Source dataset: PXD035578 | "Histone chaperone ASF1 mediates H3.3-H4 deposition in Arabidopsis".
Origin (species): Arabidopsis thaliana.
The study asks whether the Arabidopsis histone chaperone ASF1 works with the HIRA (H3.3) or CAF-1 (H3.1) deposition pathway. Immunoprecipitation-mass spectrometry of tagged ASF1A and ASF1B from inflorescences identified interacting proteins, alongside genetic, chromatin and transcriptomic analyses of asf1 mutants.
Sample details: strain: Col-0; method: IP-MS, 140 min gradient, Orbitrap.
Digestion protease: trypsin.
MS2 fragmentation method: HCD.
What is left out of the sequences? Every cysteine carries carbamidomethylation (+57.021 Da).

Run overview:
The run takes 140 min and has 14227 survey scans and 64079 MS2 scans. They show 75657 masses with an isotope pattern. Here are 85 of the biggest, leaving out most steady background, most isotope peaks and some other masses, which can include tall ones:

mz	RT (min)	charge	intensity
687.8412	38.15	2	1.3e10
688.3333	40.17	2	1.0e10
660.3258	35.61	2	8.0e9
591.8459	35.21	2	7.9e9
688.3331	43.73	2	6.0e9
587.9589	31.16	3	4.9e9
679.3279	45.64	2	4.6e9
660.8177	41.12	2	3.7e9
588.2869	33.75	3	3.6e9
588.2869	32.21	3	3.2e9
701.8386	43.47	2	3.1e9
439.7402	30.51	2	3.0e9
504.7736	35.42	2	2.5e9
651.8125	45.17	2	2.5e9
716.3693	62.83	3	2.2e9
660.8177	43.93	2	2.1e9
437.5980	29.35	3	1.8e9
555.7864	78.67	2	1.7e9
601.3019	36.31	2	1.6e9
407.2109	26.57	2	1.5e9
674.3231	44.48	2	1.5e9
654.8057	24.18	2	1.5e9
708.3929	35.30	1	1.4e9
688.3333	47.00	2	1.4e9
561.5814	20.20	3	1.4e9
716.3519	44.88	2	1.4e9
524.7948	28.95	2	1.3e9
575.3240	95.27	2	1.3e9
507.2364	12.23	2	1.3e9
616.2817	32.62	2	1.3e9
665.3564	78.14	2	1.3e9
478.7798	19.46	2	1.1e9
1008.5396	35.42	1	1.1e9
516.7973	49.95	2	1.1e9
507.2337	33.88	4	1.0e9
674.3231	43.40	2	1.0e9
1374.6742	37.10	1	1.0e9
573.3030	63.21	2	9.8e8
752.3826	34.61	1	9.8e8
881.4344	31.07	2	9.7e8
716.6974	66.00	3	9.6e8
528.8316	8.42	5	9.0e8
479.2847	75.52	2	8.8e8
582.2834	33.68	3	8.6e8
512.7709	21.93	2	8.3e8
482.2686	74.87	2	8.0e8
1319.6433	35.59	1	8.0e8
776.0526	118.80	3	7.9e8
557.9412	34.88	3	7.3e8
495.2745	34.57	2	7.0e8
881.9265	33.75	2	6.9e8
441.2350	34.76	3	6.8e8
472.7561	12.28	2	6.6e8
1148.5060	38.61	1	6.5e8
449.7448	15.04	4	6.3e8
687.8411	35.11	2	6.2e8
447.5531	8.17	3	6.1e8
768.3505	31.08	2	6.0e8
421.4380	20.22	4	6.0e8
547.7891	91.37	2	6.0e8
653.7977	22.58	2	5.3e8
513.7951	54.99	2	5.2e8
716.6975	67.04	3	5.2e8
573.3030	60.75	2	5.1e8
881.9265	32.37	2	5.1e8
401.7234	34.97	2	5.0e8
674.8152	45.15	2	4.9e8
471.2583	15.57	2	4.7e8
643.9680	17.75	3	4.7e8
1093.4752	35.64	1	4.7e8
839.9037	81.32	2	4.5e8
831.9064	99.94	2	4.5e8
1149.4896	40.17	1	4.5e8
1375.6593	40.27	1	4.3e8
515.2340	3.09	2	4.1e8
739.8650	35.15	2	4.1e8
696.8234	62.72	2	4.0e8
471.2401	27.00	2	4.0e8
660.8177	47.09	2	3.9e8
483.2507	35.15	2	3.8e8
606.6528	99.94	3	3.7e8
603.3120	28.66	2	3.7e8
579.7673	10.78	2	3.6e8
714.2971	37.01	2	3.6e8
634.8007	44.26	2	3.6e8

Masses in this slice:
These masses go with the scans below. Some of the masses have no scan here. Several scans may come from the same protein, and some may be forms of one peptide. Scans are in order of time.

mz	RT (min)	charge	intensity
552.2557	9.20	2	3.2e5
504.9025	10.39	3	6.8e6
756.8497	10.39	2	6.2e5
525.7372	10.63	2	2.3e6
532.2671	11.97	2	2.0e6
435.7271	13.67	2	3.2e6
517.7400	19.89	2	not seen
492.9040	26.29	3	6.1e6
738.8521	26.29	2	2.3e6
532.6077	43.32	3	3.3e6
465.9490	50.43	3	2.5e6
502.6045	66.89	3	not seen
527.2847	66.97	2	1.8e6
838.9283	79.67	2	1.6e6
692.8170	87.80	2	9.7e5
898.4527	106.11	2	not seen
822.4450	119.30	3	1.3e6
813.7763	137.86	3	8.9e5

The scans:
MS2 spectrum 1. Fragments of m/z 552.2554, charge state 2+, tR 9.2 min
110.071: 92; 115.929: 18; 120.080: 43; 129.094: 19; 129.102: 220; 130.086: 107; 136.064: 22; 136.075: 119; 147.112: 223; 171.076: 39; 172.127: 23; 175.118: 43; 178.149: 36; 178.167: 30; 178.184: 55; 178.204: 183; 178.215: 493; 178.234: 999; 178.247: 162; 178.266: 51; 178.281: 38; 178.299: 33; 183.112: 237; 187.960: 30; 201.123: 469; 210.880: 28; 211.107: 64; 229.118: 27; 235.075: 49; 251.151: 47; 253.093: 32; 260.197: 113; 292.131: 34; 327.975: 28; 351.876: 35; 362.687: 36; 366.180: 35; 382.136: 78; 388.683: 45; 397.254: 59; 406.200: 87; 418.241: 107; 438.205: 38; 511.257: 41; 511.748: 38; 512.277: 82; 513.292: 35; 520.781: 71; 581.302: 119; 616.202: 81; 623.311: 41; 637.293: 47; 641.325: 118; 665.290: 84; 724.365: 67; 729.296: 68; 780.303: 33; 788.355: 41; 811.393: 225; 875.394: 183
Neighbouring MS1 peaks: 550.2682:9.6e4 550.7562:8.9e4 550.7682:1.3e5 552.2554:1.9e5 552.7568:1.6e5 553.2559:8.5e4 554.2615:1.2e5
Assignments:
a2 201.123
y7-CH4SO 811.393
y1 147.112
y1-H2O 129.102
y7 875.394
y5 641.325
y2 260.197
y1-NH3 130.086
imm H 110.071
y7-CH4SO 2+ 406.200
y4 512.277
int EDH 382.136
y6-CH4SO 724.365
b2-H2O 211.107
y3 397.254
y6 788.355
y5-H2O 623.311
y7 2+ 438.205
int DHI 366.180
b2 229.118
Leading candidate: EVSM[+15.9949]EDHIK
Match confidence: 99%

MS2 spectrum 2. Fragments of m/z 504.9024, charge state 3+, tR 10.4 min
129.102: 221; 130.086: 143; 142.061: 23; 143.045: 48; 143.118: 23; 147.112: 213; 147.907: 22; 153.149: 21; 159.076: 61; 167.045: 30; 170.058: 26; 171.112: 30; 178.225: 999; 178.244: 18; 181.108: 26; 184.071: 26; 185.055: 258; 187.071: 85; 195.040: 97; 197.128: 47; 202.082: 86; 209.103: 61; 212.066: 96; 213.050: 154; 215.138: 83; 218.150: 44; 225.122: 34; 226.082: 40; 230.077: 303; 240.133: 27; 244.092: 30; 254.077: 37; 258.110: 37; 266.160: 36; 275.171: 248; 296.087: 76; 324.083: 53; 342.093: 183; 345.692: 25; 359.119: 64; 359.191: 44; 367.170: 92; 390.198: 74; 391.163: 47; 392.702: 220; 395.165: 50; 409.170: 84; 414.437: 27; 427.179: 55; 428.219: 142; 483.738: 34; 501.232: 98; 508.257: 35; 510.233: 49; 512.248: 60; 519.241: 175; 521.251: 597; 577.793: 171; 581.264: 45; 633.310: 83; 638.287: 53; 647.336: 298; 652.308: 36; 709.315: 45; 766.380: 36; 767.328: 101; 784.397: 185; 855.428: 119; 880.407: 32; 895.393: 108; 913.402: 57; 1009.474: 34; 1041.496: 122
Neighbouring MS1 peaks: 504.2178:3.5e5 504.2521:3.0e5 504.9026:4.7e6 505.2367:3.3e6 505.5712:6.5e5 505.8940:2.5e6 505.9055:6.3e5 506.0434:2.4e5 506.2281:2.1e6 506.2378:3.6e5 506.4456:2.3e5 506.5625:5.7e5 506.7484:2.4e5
Assignments:
y10 2+ 521.251
b2 230.077
y6 647.336
y3 275.171
y1-H2O 129.102
y7 2+ 392.702
y1 147.112
y7 784.397
b3-NH3 342.093
y5 519.241
y11 2+ 577.793
b2-NH3 213.050
y1-NH3 130.086
y8 2+ 428.219
y10 1041.496
y8 855.428
y5-H2O 501.232
b2-H2O 212.066
a2 202.082
int GE 187.071
y12-H2O 2+ 633.310
y4 390.198
b3 359.119
int GE-CO 159.076
int AH 209.103
y10-H2O 2+ 512.248
int GEAH 395.165
int HKED 510.233
y2 218.150
int NE-H2O 226.082
int GEA 258.110
y7-H2O 766.380
int HK 266.160
y9-H2O 2+ 483.738
int NE 244.092
int LG 171.112
int AH-CO 181.108
int LG-CO 143.118
Leading candidate: DNELGEAHKEDGAK
Match confidence: 99%

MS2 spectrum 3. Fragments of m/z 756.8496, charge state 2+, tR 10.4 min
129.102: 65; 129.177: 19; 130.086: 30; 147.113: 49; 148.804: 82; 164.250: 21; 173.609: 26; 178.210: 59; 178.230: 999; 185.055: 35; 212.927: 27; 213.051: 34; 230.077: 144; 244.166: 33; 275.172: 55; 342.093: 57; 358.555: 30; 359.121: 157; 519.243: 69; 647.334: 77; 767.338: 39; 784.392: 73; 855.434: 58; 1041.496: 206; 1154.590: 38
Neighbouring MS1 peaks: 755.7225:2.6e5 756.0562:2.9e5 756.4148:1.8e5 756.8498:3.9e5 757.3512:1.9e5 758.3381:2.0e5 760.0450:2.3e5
Same neutral mass as scan 2, at another charge and at about the same time. The peaks in common include scan 2's b3, y1, y3, y5, y6, y7, y8 and y10.
Assignments:
y10 1041.496
b3 359.121
b2 230.077
y6 647.334
y7 784.392
y5 519.243
y1-H2O 129.102
y8 855.434
b3-NH3 342.093
y3 275.172
y1 147.113
y11 1154.590
b2-NH3 213.051
y1-NH3 130.086
Leading candidate: DNELGEAHKEDGAK
Match confidence: 99%

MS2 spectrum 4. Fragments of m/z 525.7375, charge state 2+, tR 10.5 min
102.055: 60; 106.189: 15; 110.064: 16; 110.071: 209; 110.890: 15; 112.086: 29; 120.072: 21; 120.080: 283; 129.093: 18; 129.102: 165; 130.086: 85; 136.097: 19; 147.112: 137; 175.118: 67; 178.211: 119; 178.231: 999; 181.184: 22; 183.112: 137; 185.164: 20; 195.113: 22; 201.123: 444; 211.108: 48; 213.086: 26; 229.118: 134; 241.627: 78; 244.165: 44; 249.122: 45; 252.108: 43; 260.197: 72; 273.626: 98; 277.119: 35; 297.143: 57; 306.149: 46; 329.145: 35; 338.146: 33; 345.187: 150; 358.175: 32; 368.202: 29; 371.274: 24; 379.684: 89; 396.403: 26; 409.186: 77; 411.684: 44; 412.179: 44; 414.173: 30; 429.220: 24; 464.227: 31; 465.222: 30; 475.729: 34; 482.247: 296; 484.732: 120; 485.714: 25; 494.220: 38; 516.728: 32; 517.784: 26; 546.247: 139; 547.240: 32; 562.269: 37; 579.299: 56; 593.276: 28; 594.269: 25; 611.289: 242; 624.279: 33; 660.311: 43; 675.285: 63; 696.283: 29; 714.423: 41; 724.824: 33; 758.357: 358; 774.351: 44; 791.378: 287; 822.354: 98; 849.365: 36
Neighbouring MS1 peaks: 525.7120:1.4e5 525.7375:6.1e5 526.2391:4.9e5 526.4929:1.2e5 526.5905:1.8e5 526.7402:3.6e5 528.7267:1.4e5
Assignments:
a2 201.123
y6-CH4SO 758.357
y4-CH4SO 482.247
imm F 120.080
y5-CH4SO 611.289
imm H 110.071
y3-CH4SO 345.187
y4 546.247
b2 229.118
y4 2+ 273.626
y6 822.354
y6-CH4SO 2+ 379.684
y4-CH4SO 2+ 241.627
y3 409.186
y1 175.118
y5 675.285
a1 102.055
b2-H2O 211.108
y5-CH4SO 2+ 306.149
y6 2+ 411.684
y5-H2O 2+ 329.145
y5 2+ 338.146
b5-H2O 624.279
precursor-H2O 2+ 516.728
b3-H2O 358.175
imm R-NH3 112.086
Leading candidate: EVFEHSM[+15.9949]R
Match confidence: 99%

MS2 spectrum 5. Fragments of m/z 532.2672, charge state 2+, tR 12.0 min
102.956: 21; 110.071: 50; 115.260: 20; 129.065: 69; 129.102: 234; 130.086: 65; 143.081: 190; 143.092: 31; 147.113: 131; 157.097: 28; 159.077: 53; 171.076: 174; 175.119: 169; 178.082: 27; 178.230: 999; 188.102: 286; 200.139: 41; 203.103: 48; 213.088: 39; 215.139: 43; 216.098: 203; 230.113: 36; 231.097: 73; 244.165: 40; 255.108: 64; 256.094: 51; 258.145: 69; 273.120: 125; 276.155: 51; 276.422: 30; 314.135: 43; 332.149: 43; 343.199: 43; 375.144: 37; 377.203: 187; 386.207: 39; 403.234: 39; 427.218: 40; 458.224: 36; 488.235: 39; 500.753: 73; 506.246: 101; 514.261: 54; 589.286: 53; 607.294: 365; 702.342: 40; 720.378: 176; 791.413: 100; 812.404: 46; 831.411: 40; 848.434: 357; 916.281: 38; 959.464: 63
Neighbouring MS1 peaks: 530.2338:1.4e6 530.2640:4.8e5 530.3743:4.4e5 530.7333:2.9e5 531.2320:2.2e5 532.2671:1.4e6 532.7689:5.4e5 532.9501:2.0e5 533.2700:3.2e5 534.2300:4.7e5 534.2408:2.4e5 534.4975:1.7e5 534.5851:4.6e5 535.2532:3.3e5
Assignments:
y5 607.294
y8 848.434
a2 188.102
y1-H2O 129.102
b2 216.098
y3 377.203
y6 720.378
y1 147.113
b3 273.120
y4 506.246
y7 791.413
int TE 231.097
y2-H2O 258.145
int GA 129.065
y1-NH3 130.086
b3-H2O 255.108
int TG 159.077
y5-H2O 589.286
y2 276.155
b3-NH3 256.094
int TE-CO 203.103
int IT 215.139
int TGAI 343.199
y8-NH3 831.411
y4-H2O 488.235
int TE-H2O 213.088
int TGA 230.113
Leading candidate: NTGAITETEK
Match confidence: 99%

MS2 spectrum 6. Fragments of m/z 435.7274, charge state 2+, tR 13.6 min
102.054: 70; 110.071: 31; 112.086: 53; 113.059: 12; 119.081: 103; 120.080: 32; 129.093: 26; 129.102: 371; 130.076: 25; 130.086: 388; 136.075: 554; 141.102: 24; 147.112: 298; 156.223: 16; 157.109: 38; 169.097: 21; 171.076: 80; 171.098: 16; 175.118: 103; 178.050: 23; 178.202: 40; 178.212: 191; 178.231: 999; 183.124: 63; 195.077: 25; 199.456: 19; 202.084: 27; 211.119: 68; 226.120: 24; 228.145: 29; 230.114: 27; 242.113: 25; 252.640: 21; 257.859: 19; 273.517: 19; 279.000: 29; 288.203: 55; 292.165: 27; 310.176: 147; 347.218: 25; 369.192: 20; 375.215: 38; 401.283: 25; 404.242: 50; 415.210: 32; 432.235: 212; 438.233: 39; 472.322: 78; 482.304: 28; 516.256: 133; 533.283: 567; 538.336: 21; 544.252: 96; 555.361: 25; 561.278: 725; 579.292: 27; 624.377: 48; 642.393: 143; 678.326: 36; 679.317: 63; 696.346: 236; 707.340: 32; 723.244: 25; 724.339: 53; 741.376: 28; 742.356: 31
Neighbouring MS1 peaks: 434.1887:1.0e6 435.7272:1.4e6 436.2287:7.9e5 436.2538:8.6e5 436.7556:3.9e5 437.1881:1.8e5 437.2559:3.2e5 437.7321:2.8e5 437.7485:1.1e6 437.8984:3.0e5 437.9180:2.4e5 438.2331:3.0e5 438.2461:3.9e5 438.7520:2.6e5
Assignments:
b5 561.278
a5 533.283
imm Y 136.075
y1-NH3 130.086
y1-H2O 129.102
y1 147.112
a6 696.346
b4 432.235
y2 310.176
b5-NH3 544.252
imm E 102.054
b2-NH3 211.119
b6 724.339
imm R-NH3 112.086
a4 404.242
b3 375.215
imm F 120.080
b4-NH3 415.210
b2 228.145
y2-H2O 292.165
a3 347.218
Leading candidate: RAFGEYK
Match confidence: 99%

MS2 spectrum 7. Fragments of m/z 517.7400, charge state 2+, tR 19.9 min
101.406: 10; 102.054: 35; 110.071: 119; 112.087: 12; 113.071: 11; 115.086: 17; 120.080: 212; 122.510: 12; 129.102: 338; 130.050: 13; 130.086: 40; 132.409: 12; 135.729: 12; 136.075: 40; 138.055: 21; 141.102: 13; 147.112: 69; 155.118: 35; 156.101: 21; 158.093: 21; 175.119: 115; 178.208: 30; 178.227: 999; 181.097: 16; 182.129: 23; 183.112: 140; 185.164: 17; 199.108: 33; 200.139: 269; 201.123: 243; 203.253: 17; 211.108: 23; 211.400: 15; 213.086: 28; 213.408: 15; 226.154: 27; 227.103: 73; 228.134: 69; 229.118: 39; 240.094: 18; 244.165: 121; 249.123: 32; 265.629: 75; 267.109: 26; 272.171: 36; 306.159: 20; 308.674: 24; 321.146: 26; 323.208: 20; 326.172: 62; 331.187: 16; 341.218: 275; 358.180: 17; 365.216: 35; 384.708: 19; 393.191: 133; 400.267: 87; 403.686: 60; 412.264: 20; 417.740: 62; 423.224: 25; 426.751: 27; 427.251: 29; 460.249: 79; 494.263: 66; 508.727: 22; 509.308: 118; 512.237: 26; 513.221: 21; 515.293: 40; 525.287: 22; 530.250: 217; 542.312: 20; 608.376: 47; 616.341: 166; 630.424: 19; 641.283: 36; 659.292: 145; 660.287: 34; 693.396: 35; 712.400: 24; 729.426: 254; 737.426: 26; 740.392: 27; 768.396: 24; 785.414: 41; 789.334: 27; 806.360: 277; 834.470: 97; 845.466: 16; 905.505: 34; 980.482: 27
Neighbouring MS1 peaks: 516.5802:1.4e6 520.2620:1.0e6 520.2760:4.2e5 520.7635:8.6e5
Compared with scan 4, this peptide measures about 15.99 Da lighter. Shared peaks include that scan's b2 and y1. Shifted by that mass, divided by the ion's charge: scan 4's y3 to 393.191, y4 to 530.250, y4 2+ to 265.629, y5 to 659.292, y6 to 806.360.
Assignments:
y6 806.360
a2 201.123
y4 530.250
imm F 120.080
y5 659.292
y3 393.191
imm H 110.071
y1 175.119
y4 2+ 265.629
y6 2+ 403.686
b2 229.118
y5-H2O 641.283
a1 102.054
y6-NH3 789.334
y5-H2O 2+ 321.146
y4-H2O 512.237
b2-H2O 211.108
y1-NH3 158.093
y4-NH3 513.221
y2 306.159
b3-H2O 358.180
imm R-NH3 112.087
Leading candidate: EVFEHSMR
Match confidence: 99%
Probably co-isolated: KAPEVPAPPK (2+, m/z 517.31): y1 147.112, b2 200.139, y2 244.165, y3 341.218, y5 509.308, y6 608.376, b7 693.396, y8 834.470, y9 905.505

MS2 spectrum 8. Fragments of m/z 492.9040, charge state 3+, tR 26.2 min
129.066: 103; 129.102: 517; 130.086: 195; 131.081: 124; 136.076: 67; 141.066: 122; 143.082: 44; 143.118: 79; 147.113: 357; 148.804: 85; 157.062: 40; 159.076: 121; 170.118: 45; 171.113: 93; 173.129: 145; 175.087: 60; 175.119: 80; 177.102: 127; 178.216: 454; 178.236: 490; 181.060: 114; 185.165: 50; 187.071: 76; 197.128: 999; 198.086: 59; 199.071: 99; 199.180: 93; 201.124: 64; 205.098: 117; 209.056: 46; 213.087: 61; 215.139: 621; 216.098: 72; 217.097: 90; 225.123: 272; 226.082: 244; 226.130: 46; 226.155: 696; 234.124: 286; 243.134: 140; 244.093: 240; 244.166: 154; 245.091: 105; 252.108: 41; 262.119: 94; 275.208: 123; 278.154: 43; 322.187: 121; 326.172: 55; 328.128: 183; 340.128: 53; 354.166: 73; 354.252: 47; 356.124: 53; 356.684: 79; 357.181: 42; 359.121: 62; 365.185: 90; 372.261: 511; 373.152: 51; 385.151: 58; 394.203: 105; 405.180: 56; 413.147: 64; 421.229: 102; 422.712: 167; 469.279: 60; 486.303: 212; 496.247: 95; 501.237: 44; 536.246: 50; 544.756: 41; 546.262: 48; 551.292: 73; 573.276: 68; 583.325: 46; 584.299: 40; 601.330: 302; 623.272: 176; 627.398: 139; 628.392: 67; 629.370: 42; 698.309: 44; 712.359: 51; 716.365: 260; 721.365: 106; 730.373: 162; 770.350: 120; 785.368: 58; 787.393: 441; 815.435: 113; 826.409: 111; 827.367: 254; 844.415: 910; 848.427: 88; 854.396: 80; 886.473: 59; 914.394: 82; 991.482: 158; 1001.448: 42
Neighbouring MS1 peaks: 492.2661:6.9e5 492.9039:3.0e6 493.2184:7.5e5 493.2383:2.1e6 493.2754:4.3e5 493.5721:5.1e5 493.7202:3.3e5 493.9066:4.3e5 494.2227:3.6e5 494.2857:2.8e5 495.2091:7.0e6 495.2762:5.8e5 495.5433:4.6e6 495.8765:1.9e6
Assignments:
y8 844.415
a2 215.139
y1-H2O 129.102
y3 372.261
y7 787.393
y1 147.113
y5 601.330
b2-H2O 225.123
int GGE-H2O 226.082
int GGE 244.093
y4 486.303
y1-NH3 130.086
y8 2+ 422.712
y6 730.373
y9 991.482
b2 243.134
y2 275.208
y8-H2O 826.409
y7 2+ 394.203
y9 2+ 496.247
int FGG 262.119
y6-H2O 2+ 356.684
b3-H2O 354.166
int EDN 359.121
y4-NH3 469.279
y6-H2O 712.359
y3-H2O 354.252
y5-H2O 583.325
y6-NH3 2+ 357.181
y10-NH3 2+ 544.756
y5-NH3 584.299
Leading candidate: ELENFGGEDNPKK
Match confidence: 99%

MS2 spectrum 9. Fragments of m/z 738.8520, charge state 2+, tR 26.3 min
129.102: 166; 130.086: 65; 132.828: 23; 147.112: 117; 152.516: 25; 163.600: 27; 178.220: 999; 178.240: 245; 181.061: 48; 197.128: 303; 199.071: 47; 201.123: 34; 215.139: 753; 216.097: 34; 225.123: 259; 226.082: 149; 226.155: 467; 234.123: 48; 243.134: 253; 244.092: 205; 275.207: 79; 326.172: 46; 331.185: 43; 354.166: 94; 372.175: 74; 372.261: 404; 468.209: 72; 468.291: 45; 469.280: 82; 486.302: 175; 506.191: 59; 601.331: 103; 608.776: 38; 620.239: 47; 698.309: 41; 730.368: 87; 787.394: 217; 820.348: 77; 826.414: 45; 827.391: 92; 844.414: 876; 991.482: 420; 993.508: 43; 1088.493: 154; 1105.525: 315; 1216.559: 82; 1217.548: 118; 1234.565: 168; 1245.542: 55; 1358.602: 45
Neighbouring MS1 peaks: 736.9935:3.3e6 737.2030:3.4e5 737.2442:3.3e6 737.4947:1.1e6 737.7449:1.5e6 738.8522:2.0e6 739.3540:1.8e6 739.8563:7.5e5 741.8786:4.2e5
The same neutral mass as scan 8, in a different charge state and at about the same time. Shared peaks include scan 8's y2, y3, y4, y5, y6, y7, y8 and y9.
Assignments:
y8 844.414
a2 215.139
int PK 226.155
y9 991.482
y3 372.261
y10 1105.525
b2-H2O 225.123
b2 243.134
y7 787.394
int EN 244.092
y4 486.302
y11 1234.565
y1-H2O 129.102
y10-NH3 1088.493
int EN-H2O 226.082
y11-NH3 1217.548
y1 147.112
y5 601.331
b3-H2O 354.166
y8-NH3 827.391
y6 730.368
y11-H2O 1216.559
y4-NH3 469.280
y2 275.207
b3 372.175
b4-H2O 468.209
y1-NH3 130.086
y4-H2O 468.291
y11-H2O 2+ 608.776
int EN-CO 216.097
Leading candidate: ELENFGGEDNPKK
Match confidence: 99%

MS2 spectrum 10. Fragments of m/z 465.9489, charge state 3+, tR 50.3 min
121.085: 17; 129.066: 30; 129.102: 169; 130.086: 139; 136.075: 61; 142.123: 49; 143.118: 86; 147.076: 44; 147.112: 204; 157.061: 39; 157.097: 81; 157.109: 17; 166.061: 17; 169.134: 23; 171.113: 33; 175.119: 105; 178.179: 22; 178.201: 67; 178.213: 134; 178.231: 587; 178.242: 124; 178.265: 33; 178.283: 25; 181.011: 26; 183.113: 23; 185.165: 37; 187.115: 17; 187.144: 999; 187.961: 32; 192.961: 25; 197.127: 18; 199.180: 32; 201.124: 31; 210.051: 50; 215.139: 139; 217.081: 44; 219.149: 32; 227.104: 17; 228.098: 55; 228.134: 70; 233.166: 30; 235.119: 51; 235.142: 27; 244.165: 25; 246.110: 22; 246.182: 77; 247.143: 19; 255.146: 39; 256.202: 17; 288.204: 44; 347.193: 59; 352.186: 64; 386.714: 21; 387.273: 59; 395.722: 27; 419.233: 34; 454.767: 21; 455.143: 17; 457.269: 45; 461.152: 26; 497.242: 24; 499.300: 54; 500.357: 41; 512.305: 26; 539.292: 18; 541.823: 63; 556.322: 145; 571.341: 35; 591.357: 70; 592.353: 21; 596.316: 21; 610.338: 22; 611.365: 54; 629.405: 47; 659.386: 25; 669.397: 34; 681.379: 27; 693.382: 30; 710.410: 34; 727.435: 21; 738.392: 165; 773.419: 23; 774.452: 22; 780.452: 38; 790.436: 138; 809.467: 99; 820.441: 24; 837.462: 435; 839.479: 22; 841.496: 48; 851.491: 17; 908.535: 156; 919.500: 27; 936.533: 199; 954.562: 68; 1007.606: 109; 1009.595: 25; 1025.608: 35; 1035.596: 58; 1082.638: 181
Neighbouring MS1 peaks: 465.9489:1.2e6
Assignments:
a2 187.144
y1 147.112
y10 1082.638
y1-H2O 129.102
b2 215.139
y1-NH3 130.086
y9-H2O 1007.606
y2 246.182
y11 2+ 591.357
int VGA 228.134
y8 954.562
y10 2+ 541.823
y7 841.496
y4-NH3 457.269
y5 571.341
y9 1025.608
b7 669.397
y6-NH3 710.410
y6 727.435
b2-H2O 197.127
Leading candidate: TIVGALNRPEVVK
Match confidence: 99%

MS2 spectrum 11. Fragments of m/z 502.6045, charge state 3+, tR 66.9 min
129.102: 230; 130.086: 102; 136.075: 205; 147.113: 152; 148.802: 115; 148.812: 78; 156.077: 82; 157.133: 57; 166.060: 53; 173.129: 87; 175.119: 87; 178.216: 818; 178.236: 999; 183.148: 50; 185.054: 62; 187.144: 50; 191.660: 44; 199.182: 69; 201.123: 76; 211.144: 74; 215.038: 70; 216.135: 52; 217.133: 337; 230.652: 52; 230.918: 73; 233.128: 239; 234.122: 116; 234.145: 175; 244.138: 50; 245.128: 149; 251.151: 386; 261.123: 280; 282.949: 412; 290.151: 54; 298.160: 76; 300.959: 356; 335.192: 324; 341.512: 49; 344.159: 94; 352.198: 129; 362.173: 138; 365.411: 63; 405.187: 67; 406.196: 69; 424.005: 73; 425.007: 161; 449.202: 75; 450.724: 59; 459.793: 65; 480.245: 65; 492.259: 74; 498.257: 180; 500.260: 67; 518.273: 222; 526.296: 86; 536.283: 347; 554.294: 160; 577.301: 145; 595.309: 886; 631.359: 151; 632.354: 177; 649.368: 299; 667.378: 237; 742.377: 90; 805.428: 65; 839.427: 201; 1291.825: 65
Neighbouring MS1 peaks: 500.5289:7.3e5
Assignments:
y5 595.309
b2 251.151
b5-H2O 536.283
y3 335.192
b6-H2O 649.368
b6 667.378
y1-H2O 129.102
imm Y 136.075
y7 839.427
y4 498.257
y2 234.145
b5 554.294
y1 147.113
y5-H2O 577.301
int PYT 362.173
b3 352.198
y1-NH3 130.086
int PYT-H2O 344.159
y6 742.377
a5 526.296
y5 2+ 298.160
int PYTS 449.202
y4-H2O 480.245
y2-H2O 216.135
Leading candidate: LHTTTLPFPYTSK
Match confidence: 99%

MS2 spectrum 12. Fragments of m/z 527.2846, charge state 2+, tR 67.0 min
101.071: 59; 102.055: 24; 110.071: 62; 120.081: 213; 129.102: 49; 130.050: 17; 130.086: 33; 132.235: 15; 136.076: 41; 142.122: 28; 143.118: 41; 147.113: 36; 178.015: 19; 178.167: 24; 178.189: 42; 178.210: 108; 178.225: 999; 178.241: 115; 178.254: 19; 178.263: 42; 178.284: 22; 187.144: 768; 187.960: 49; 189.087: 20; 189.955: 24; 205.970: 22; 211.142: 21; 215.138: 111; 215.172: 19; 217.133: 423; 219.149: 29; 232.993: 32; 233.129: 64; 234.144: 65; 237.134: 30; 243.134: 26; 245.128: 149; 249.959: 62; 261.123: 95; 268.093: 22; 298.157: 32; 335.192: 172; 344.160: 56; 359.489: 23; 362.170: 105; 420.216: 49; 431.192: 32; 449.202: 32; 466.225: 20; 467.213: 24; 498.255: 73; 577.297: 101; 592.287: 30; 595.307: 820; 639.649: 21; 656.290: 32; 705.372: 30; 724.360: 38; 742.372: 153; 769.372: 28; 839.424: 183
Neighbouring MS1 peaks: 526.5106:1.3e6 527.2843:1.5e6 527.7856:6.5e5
Compared with scan 11, this peptide measures about 452.24 Da lighter. Shared peaks include that scan's y1, y2, y3, y4, y5, y5 2+, y6 and y7. Shifted by that mass: that scan's b6 to 215.138 (b2 here).
Assignments:
y5 595.307
a2 187.144
int PF-CO 217.133
imm F 120.081
y7 839.424
y3 335.192
y6 742.372
int PF 245.128
b2 215.138
int PYT 362.170
y5-H2O 577.297
int PY 261.123
y4 498.255
y2 234.144
int PY-CO 233.129
int PYT-H2O 344.160
y7 2+ 420.216
y1-H2O 129.102
imm Y 136.076
y6-H2O 724.360
y1 147.113
y1-NH3 130.086
y5 2+ 298.157
int PYTS 449.202
int LP 211.142
int TS 189.087
Leading candidate: TLPFPYTSK
Match confidence: 99%

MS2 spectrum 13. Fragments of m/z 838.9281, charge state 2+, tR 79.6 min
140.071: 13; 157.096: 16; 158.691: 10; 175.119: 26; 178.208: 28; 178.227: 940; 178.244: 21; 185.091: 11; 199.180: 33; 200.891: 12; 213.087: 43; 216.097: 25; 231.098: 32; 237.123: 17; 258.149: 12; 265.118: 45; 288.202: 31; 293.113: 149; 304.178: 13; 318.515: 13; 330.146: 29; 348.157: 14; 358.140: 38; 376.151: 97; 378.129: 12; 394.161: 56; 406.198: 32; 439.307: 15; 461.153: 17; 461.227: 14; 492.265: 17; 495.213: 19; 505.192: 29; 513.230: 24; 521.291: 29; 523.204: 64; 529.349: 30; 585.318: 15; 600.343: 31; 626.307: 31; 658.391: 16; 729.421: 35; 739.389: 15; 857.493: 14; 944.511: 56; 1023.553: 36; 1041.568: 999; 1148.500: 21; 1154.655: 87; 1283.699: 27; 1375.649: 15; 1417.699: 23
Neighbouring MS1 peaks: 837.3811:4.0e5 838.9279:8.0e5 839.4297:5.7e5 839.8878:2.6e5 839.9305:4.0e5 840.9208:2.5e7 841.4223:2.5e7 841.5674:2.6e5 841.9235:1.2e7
Assignments:
y9 1041.568
int YE 293.113
b3-H2O 376.151
y10 1154.655
b4 523.204
y8 944.511
b3 394.161
int TY 265.118
b2-H2O 213.087
y9-H2O 1023.553
y6 729.421
int YEI 406.198
b2 231.098
y4 529.349
b4-H2O 505.192
y9 2+ 521.291
y11 1283.699
y1 175.119
int SQ 216.097
int PSQAE 513.230
b10 1148.500
a4 495.213
int TY-CO 237.123
int PS-CO 157.096
y5 658.391
y7 857.493
int PS 185.091
Leading candidate: ETYEIPSQAELIQR
Match confidence: 99%

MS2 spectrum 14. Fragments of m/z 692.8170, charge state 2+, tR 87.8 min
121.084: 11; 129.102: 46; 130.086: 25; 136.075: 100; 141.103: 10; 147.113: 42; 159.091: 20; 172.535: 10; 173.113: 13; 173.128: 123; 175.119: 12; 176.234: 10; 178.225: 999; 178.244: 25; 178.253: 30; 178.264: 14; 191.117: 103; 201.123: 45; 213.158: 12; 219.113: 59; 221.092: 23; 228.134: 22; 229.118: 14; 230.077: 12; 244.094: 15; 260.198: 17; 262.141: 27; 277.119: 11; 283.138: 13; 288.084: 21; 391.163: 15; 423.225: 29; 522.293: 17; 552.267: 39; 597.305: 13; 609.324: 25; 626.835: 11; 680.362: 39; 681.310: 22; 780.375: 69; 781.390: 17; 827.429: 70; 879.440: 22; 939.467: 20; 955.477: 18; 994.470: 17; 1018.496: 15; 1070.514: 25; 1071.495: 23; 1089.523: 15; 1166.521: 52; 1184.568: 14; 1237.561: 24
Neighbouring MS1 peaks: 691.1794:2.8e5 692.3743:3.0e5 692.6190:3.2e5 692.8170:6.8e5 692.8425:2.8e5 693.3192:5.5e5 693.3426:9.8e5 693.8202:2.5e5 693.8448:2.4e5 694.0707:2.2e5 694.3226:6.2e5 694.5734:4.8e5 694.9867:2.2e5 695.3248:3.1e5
Assignments:
a2 191.117
y6 780.375
b2 219.113
y10 1166.521
y1-H2O 129.102
y1 147.113
y4 552.267
y3 423.225
y1-NH3 130.086
y11 1237.561
y5 681.310
y7 879.440
int GDD 288.084
y8 994.470
int AGD 244.094
b4 391.163
Leading candidate: FAGDDVVEEFEK
Match confidence: 99%

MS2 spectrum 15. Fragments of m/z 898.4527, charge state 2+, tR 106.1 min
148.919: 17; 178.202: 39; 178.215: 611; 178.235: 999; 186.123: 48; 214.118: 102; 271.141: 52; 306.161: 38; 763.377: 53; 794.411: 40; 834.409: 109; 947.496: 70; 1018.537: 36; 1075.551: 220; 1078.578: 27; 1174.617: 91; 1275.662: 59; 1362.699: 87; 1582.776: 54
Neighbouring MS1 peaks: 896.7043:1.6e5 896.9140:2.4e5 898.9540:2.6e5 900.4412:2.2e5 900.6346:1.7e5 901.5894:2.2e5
Assignments:
y10 1075.551
y7 834.409
b2 214.118
y11 1174.617
y13 1362.699
y8 947.496
y12 1275.662
y15 1582.776
y6 763.377
b3 271.141
a2 186.123
y9 1018.537
Leading candidate: NVGYSTVGAIASEFQPR
Match confidence: 99%

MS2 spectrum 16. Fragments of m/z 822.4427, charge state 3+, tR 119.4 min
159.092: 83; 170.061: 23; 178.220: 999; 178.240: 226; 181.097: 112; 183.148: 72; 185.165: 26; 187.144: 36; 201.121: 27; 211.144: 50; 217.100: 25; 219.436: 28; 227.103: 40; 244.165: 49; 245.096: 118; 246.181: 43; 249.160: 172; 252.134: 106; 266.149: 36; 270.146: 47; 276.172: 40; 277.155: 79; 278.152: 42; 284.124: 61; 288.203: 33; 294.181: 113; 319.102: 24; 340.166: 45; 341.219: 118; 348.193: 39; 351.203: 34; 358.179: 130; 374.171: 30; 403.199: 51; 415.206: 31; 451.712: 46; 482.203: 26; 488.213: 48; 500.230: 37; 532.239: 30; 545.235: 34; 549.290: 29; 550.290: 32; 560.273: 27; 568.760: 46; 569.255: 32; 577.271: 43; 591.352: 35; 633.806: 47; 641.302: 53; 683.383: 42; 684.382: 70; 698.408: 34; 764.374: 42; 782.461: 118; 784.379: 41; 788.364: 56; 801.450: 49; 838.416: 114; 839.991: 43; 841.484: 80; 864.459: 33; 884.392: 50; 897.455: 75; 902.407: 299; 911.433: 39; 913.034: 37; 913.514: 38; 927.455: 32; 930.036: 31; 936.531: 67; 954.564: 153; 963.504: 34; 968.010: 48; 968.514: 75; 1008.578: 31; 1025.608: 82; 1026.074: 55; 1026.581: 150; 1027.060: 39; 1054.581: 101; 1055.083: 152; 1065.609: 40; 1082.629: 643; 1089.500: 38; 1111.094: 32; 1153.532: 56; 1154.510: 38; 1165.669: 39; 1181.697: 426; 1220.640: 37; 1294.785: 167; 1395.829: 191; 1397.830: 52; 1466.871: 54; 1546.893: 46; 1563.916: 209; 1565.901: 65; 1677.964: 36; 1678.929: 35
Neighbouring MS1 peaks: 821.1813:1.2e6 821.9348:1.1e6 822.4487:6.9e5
Compared with scan 10, the neutral mass is about 1069.48 Da heavier. Recurring here: that scan's y2, y7, y8, y9, y10 and y11 2+.
Assignments:
y10 1082.629
y11 1181.697
b8 902.407
y15 1563.916
y13 1395.829
y12 1294.785
y8 954.564
y20 2+ isotope 1055.083
b3 358.179
int IVGA 341.219
y15 2+ 782.461
b2 245.096
b3-CH4SO 294.181
b2-CH4SO 181.097
int PAT-H2O 252.134
y20 2+ 1054.581
y9 1025.608
y7 841.484
int PI-CO 183.148
int GPE 284.124
b7 788.364
b11-H2O 1153.532
y19 2+ 1026.074
y14 1466.871
b6 641.302
b8-H2O 884.392
int PI 211.144
int PEFN 488.213
int PAT 270.146
y15-NH3 1546.893
b3-H2O 340.166
y2 246.181
int PE 227.103
y10-NH3 1065.609
b11-NH3 1154.510
y16 1677.964
y11 2+ 591.352
b4-CH4SO 351.203
b4 415.206
y9-NH3 1008.578
int PEF 374.171
a2 217.100
Leading candidate: M[+15.9949]PIGPEFNPATIVGALNRPEVVK
Match confidence: 99%

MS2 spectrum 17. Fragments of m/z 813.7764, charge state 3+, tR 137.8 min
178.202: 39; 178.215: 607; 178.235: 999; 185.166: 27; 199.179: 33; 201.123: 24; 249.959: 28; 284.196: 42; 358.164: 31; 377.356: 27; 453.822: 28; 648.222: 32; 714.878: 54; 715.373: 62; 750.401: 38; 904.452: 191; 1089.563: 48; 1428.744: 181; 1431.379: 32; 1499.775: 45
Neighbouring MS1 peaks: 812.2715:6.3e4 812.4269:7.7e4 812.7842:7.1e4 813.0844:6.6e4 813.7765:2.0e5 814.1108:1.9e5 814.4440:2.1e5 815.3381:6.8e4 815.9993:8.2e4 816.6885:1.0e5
Assignments:
y8 904.452
y13 1428.744
y13 2+ isotope 715.373
y13 2+ 714.878
y10 1089.563
y14 1499.775
b3 284.196
y14 2+ 750.401
Leading candidate: GLISVEDLLAPLEGKPGFNDLNK
Match confidence: 60%

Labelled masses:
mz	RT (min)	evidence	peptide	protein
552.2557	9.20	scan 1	EVSM[+15.9949]EDHIK	Uncharacterized protein At4g02400 (Q0WLH1)
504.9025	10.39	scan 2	DNELGEAHKEDGAK	Uncharacterized protein At4g02400 (Q0WLH1)
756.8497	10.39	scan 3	DNELGEAHKEDGAK	Uncharacterized protein At4g02400 (Q0WLH1)
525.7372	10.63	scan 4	EVFEHSM[+15.9949]R	Uncharacterized protein At4g02400 (Q0WLH1)
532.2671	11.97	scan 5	NTGAITETEK	Uncharacterized protein At4g02400 (Q0WLH1)
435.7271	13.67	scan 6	RAFGEYK	Uncharacterized protein At4g02400 (Q0WLH1)
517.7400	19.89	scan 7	EVFEHSMR	Uncharacterized protein At4g02400 (Q0WLH1)
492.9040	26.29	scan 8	ELENFGGEDNPKK	Uncharacterized protein At4g02400 (Q0WLH1)
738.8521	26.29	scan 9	ELENFGGEDNPKK	Uncharacterized protein At4g02400 (Q0WLH1)
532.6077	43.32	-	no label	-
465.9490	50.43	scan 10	TIVGALNRPEVVK	Uncharacterized protein At4g02400 (Q0WLH1)
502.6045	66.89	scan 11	LHTTTLPFPYTSK	Uncharacterized protein At4g02400 (Q0WLH1)
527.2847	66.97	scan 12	TLPFPYTSK	Uncharacterized protein At4g02400 (Q0WLH1)
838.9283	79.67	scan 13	ETYEIPSQAELIQR	Uncharacterized protein At4g02400 (Q0WLH1)
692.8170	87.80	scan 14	FAGDDVVEEFEK	Uncharacterized protein At4g02400 (Q0WLH1)
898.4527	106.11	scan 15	NVGYSTVGAIASEFQPR	Uncharacterized protein At4g02400 (Q0WLH1)
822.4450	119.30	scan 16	M[+15.9949]PIGPEFNPATIVGALNRPEVVK	Uncharacterized protein At4g02400 (Q0WLH1)
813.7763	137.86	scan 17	GLISVEDLLAPLEGKPGFNDLNK (uncertain)	Uncharacterized protein At4g02400 (Q0WLH1), if the peptide is right

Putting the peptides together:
- Scans 1, 2, 3, 4, 5, 6, 7, 8, 9, 10, 11, 12, 13, 14, 15 and 16: 13 peptides of Uncharacterized protein At4g02400 (Q0WLH1). These scans cover residues 245-261, 274-287, 293-301, 488-507, 566-575, 655-668, 670-681 and 758-801 of its 855 residues. Scan 17 may belong here too.